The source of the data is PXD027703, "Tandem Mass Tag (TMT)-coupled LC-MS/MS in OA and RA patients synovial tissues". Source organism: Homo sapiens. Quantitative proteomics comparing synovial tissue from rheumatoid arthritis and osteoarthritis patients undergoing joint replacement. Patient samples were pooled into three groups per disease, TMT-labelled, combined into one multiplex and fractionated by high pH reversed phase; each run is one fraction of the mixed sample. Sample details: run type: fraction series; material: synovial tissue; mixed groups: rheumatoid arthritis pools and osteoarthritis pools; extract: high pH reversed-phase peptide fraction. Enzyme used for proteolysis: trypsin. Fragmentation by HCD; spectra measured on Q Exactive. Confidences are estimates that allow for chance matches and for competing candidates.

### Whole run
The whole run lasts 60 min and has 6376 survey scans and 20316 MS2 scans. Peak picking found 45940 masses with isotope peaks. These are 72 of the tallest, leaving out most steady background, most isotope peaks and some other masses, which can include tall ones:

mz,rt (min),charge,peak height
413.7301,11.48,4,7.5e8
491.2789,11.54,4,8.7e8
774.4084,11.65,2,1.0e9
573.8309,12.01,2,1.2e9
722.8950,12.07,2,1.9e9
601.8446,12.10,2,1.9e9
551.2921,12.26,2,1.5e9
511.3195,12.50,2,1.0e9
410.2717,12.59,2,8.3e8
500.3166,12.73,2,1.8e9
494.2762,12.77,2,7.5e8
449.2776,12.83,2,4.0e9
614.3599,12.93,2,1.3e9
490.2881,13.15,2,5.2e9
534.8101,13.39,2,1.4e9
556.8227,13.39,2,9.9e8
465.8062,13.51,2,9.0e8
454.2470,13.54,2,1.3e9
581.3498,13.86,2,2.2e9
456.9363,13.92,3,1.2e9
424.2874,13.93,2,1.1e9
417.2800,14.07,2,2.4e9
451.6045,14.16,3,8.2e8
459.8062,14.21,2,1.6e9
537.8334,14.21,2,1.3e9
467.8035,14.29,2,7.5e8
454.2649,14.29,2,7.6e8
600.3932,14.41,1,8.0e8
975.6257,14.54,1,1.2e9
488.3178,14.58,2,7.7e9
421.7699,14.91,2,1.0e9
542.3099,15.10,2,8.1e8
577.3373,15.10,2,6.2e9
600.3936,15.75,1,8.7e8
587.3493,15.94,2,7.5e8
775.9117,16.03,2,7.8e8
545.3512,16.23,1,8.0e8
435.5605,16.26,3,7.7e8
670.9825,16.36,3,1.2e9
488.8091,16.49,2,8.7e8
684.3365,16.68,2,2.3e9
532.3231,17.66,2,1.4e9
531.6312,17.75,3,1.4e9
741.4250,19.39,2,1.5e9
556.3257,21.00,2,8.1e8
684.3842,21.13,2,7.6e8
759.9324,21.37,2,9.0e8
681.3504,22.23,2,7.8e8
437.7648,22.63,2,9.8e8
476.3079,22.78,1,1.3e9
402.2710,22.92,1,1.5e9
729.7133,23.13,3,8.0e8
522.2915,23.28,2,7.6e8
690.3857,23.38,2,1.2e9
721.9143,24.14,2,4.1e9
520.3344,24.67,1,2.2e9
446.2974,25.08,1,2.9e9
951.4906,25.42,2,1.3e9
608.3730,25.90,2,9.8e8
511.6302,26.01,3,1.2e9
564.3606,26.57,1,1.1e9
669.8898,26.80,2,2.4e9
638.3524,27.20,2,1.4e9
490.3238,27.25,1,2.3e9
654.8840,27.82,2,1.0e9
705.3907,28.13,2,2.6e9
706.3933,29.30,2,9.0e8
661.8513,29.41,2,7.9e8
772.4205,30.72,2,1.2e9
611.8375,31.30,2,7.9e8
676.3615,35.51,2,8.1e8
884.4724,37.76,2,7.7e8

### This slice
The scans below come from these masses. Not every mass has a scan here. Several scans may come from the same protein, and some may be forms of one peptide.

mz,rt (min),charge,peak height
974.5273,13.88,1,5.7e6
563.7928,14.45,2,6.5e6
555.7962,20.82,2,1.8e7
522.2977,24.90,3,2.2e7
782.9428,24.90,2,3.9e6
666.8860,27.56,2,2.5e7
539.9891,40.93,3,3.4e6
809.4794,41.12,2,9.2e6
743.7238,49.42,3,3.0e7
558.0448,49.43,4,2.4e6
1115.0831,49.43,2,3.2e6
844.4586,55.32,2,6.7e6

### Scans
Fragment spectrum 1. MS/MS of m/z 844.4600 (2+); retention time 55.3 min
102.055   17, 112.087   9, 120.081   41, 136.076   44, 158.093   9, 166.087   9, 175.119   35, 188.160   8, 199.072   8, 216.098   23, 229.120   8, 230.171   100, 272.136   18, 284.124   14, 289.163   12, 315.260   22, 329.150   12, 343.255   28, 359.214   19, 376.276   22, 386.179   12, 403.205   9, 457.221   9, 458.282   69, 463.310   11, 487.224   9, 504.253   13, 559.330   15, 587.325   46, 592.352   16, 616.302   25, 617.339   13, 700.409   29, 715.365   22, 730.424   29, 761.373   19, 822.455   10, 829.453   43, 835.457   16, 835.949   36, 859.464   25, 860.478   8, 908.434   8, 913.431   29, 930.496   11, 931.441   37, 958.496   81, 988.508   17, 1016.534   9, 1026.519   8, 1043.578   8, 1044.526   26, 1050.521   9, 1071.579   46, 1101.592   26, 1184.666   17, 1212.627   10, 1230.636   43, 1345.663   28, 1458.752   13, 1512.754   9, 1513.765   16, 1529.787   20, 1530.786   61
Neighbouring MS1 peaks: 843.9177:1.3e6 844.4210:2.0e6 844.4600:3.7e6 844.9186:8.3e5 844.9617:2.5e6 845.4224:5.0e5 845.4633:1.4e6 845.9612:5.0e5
Interpretation: (tmt)-LDELEELLTNNR
Conf.: 0.99
Identified fragments:
imm(E): 102.06
imm(R-17): 112.09
y1-17: 158.09
y1: 175.12
TN internal: 216.10
tag ion: 230.17
y2-17: 272.14
y2: 289.16
a1: 315.26
b1: 343.26
y3-17: 386.18
y3: 403.21
b2: 458.28
y4-17: 487.22
y4: 504.25
a3: 559.33
b3: 587.33
y5: 617.34
b4: 700.41
y6: 730.42
b5: 829.45
prec-18(2+): 835.46
prec-17(2+): 835.95
y7: 859.46
a6: 930.50
b6: 958.50
y8: 988.51
a7: 1043.58
b7: 1071.58
y9: 1101.59
b8: 1184.67
y10-18: 1212.63
y10: 1230.64
y11: 1345.66

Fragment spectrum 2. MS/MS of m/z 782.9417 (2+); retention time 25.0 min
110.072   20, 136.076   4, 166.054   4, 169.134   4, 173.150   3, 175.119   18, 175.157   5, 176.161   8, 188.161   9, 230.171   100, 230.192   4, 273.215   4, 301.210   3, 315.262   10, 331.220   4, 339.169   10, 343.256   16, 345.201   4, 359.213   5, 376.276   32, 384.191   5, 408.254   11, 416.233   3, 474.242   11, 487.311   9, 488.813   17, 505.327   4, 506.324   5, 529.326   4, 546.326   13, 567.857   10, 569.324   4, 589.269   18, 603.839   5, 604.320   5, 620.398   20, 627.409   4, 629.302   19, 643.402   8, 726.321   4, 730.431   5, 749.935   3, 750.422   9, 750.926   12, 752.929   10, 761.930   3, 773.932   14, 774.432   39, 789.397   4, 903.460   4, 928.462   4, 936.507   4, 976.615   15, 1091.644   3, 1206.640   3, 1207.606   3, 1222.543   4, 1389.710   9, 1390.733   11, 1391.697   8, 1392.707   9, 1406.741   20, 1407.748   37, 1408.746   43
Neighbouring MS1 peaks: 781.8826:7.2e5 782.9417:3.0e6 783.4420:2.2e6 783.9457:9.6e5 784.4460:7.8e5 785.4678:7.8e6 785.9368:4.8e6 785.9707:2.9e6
Interpretation: (tmt)-EDDSIRPFK(tmt)
Conf.: 0.99
Identified fragments:
tag ion: 230.17
a1: 331.22
b1: 359.21
y1: 376.28
b2: 474.24
y6(2+): 488.81
y2-17: 506.32
y7(2+): 546.33
b3: 589.27
y8(2+): 603.84
y3: 620.40
prec-18(2+): 773.93
prec-17(2+): 774.43
b6-17: 928.46
y6: 976.62
y7: 1091.64

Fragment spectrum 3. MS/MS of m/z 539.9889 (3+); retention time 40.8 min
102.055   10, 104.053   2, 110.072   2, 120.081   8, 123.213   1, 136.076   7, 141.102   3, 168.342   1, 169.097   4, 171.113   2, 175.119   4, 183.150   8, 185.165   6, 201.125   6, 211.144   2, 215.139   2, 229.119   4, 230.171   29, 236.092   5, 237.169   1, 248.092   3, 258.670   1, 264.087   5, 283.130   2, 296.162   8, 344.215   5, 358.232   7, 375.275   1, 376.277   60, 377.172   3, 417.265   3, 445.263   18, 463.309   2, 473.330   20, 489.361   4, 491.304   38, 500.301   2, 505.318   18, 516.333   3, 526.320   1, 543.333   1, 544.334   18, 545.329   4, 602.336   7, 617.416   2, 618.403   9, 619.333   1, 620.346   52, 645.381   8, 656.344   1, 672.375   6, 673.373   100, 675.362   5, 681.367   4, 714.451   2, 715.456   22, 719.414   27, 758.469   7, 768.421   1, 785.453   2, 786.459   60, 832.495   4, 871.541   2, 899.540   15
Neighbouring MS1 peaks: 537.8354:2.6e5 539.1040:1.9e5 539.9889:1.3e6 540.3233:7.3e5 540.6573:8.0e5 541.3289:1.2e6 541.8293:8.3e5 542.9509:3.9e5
Interpretation: (tmt)-NTVELLVEDK(tmt)
Conf.: 0.99
Identified fragments:
imm(E): 102.06
TV internal: 201.13
VE internal: 229.12
tag ion: 230.17
b1: 344.22
y1: 376.28
a2: 417.27
b2: 445.26
y2: 491.30
a3: 516.33
b3-18: 526.32
b3: 544.33
y3-18: 602.34
y3: 620.35
a4: 645.38
b4-17: 656.34
b4: 673.37
y4: 719.41
b5: 786.46
y5: 832.50
b6: 899.54

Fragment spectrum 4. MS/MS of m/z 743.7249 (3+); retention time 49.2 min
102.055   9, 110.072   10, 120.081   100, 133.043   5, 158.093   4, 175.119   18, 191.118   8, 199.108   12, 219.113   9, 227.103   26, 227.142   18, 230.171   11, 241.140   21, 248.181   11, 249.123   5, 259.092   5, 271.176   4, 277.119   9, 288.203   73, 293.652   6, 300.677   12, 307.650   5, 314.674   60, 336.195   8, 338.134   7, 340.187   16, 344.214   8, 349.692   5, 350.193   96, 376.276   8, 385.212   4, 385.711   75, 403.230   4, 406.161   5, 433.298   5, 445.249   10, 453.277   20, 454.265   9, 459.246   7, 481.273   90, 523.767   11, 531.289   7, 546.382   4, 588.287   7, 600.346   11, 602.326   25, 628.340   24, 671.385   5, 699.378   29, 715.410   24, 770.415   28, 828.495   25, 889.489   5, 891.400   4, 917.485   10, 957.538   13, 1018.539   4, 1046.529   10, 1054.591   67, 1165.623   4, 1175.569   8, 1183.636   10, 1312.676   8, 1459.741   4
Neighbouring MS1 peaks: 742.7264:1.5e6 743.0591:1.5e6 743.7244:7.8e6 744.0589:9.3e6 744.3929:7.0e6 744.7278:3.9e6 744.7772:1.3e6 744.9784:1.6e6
Interpretation: (tmt)-GGHFAAFEEPELLAQDIR
Conf.: 0.99
Identified fragments:
imm(E): 102.06
imm(H): 110.07
imm(F): 120.08
y1-17: 158.09
y1: 175.12
FA-28 internal: 191.12
EP-28 internal: 199.11
FA internal: 219.11
EP internal: 227.10
tag ion: 230.17
b3(2+): 241.14
FE-28 internal: 249.12
EE internal: 259.09
y2-17: 271.18
FE internal: 277.12
y2: 288.20
b4(2+): 314.67
PEL internal: 340.19
b2: 344.21
y6-17(2+): 349.69
b5(2+): 350.19
b6(2+): 385.71
y3: 403.23
FEE internal: 406.16
a3: 453.28
b7(2+): 459.25
b3: 481.27
b8(2+): 523.77
y4: 531.29
b9(2+): 588.29
a4: 600.35
y5: 602.33
b4: 628.34
a5: 671.39
b5: 699.38
y6: 715.41
b6: 770.42
y7: 828.50
a7: 889.49
b7: 917.49
y8: 957.54
b8: 1046.53
y9: 1054.59
y10-18: 1165.62
b9: 1175.57
y10: 1183.64
y11: 1312.68
y12: 1459.74

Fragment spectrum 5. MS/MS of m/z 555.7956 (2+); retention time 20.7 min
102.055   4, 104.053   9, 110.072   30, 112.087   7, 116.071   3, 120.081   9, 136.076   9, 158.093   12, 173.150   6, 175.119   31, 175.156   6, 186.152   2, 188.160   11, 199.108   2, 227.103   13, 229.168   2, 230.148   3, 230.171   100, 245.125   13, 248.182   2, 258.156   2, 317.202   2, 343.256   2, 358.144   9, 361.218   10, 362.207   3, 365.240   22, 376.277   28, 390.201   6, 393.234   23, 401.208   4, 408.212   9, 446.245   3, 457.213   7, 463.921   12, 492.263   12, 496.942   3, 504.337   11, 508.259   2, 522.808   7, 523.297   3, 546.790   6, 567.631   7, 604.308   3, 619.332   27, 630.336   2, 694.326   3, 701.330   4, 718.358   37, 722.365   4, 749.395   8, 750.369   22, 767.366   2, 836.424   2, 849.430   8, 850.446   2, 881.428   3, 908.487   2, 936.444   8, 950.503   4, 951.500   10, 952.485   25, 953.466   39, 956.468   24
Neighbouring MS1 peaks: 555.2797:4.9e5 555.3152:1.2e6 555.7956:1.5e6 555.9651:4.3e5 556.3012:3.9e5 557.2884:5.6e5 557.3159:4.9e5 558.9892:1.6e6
Interpretation: (tmt)-YPEMVSR
Conf.: 0.95
Identified fragments:
imm(E): 102.06
imm(M): 104.05
imm(R-17): 112.09
imm(Y): 136.08
y1-17: 158.09
y1: 175.12
tag ion: 230.17
y2-17: 245.13
PEM internal: 358.14
y3: 361.22
a1: 365.24
b1: 393.23
PEMV internal: 457.21
y4: 492.26
prec-18(2+): 546.79
b3: 619.33
y6-17: 701.33
y6: 718.36
b4: 750.37
b5: 849.43

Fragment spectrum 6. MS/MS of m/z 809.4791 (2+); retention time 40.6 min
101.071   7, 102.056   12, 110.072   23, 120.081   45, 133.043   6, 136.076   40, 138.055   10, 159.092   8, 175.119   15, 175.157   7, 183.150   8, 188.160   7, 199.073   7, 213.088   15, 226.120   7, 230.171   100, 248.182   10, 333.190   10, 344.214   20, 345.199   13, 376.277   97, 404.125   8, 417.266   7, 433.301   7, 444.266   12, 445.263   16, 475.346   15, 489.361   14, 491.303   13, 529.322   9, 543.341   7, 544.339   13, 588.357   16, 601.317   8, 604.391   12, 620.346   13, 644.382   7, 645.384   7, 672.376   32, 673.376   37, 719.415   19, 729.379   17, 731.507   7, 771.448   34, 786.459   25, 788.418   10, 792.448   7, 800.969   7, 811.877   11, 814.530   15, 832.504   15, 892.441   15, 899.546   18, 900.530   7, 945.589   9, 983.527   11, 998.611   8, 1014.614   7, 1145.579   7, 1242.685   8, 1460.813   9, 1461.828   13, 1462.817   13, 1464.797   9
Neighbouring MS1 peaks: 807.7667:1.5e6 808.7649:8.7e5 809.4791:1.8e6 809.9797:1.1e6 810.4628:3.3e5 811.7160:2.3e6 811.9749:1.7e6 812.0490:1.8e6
Same neutral mass as scan 3, at another charge and at about the same time. Shared peaks include scan 3's b4, b5, b6, y1, y2, y3, y4 and y5.
Interpretation: (tmt)-NTVELLVEDK(tmt)
Conf.: 0.99
Identified fragments:
imm(E): 102.06
tag ion: 230.17
b1: 344.21
y1: 376.28
a2: 417.27
b2: 445.26
y2: 491.30
b3: 544.34
y3: 620.35
a4: 645.38
b4: 673.38
y4: 719.42
b5: 786.46
prec-17(2+): 800.97
y5: 832.50
b6: 899.55
y6: 945.59
b7: 998.61
b9: 1242.69

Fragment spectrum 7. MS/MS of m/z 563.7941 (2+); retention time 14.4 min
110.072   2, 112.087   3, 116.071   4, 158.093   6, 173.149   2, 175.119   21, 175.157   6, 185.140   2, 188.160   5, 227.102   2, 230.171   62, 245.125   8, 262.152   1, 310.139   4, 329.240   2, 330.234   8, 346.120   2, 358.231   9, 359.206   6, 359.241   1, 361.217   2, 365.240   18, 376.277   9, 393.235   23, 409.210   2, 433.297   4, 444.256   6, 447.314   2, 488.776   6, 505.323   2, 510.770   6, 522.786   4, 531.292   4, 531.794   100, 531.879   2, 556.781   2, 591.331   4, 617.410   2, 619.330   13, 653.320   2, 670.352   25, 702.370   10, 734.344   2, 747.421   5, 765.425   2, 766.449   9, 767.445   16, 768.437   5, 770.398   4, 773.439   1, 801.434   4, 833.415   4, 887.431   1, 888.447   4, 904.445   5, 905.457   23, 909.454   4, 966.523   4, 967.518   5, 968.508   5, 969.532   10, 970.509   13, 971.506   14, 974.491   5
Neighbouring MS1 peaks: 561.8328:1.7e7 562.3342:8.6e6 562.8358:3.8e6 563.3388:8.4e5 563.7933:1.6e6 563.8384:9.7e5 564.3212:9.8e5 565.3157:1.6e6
Against scan 5, this peptide measures about 16.00 Da heavier. Shared peaks include scan 5's b1, b3, y1 and y3. Shifted by that mass: that scan's y6 to 734.34.
Interpretation: (tmt)-YPEM(ox)VSR
Conf.: 0.98
Identified fragments:
imm(R-17): 112.09
y1-17: 158.09
y1: 175.12
tag ion: 230.17
y2-17: 245.13
y2: 262.15
y3: 361.22
a1: 365.24
b1: 393.24
y4-64: 444.26
prec-64(2+): 531.79
a3: 591.33
b3: 619.33
y6-64: 670.35
b4-64: 702.37
y6: 734.34
b5-64: 801.43

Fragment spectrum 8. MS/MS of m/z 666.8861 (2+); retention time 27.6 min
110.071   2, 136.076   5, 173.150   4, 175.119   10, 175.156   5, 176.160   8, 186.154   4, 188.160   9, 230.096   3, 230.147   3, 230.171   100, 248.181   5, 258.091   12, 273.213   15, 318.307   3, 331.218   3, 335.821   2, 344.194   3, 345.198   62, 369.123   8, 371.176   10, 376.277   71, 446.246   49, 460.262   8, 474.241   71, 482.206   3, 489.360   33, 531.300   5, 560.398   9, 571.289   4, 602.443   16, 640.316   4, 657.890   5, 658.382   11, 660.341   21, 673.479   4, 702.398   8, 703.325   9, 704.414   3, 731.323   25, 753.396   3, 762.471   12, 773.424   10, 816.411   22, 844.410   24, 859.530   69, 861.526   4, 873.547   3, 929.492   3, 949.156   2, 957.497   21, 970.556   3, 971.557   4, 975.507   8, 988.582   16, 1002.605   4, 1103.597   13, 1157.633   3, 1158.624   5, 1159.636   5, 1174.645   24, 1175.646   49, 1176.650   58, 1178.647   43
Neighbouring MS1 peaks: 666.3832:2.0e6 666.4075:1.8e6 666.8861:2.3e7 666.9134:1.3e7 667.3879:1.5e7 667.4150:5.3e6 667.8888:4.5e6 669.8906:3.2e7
Interpretation: (tmt)-DEPC(cam)LLK(tmt)
Conf.: 0.99
Identified fragments:
PC(cam)-28 internal: 230.10
tag ion: 230.17
PC(cam) internal: 258.09
b1: 345.20
PC(cam)L internal: 371.18
y1: 376.28
a2: 446.25
b2: 474.24
y2: 489.36
b3: 571.29
y3: 602.44
a4: 703.33
b4: 731.32
y4: 762.47
a5: 816.41
b5: 844.41
y5: 859.53
a6: 929.49
b6: 957.50
y6-18: 970.56
y6-17: 971.56
y6: 988.58
Likely co-fragmented peptide: (tmt)-TEAEIALK(tmt) [z=2] - b2 460.26, b3 531.30, y3 560.40, b4 660.34, y4 673.48, b5 773.42, y7 1002.61

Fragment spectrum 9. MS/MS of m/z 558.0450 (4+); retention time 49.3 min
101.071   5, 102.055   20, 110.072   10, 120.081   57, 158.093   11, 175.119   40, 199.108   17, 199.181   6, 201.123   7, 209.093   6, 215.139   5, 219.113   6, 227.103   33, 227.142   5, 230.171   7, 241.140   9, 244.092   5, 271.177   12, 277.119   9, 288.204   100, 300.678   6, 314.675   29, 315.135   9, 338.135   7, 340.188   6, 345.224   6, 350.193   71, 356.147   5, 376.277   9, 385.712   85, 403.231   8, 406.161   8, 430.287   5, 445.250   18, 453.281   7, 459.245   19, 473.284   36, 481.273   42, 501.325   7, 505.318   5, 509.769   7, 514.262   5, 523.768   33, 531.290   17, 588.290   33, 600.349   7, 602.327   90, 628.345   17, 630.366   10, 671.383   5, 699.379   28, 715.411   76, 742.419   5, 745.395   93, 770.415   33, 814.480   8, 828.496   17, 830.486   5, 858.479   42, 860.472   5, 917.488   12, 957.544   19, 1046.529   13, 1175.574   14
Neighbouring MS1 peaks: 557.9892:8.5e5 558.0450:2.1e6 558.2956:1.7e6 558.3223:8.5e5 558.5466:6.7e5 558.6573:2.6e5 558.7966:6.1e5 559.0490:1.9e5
Same neutral mass as scan 4, in a different charge state and at about the same time. The peaks in common include that scan's y1, y2, y3, y4, y5, y6, y7 and y8.
Interpretation: (tmt)-GGHFAAFEEPELLAQDIR
Conf.: 0.99
Identified fragments:
imm(Q): 101.07
imm(E): 102.06
imm(H): 110.07
imm(F): 120.08
y1-17: 158.09
y1: 175.12
EP-28 internal: 199.11
EP-18 internal: 209.09
FA internal: 219.11
EP internal: 227.10
tag ion: 230.17
b3(2+): 241.14
QD internal: 244.09
y2-17: 271.18
FE internal: 277.12
y2: 288.20
b4(2+): 314.68
EEP-18 internal: 338.14
PEL internal: 340.19
b5(2+): 350.19
EEP internal: 356.15
b6(2+): 385.71
y3: 403.23
FEE internal: 406.16
a3: 453.28
b7(2+): 459.25
b3: 481.27
y4-17: 514.26
b8(2+): 523.77
y4: 531.29
b9(2+): 588.29
a4: 600.35
y5: 602.33
b4: 628.35
a5: 671.38
b5: 699.38
y6: 715.41
a6: 742.42
b6: 770.42
y7: 828.50
b7: 917.49
y8: 957.54
b8: 1046.53
b9: 1175.57

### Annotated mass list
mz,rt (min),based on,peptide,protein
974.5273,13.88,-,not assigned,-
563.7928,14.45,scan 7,(tmt)-YPEM(ox)VSR,CPA3
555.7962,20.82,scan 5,(tmt)-YPEMVSR,CPA3
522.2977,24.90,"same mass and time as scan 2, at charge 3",(tmt)-EDDSIRPFK(tmt),EPHX1
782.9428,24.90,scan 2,(tmt)-EDDSIRPFK(tmt),EPHX1
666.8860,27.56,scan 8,(tmt)-DEPC(cam)LLK(tmt),FLNB
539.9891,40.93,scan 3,(tmt)-NTVELLVEDK(tmt),FLNB
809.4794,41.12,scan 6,(tmt)-NTVELLVEDK(tmt),FLNB
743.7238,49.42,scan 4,(tmt)-GGHFAAFEEPELLAQDIR,EPHX1
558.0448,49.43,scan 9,(tmt)-GGHFAAFEEPELLAQDIR,EPHX1
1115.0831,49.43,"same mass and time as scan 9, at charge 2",(tmt)-GGHFAAFEEPELLAQDIR,EPHX1
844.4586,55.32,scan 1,(tmt)-LDELEELLTNNR,NDUFS2

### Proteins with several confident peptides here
- Scans 2, 4 and 9: 2 peptides of Epoxide hydrolase 1 (EPHX1, P07099). These scans cover residues 44-52 and 429-446 of its 455 residues.
- Scans 3, 6 and 8: 2 peptides of Filamin-B (FLNB, O75369). These scans cover residues 400-409 and 1949-1955 of its 2602 residues.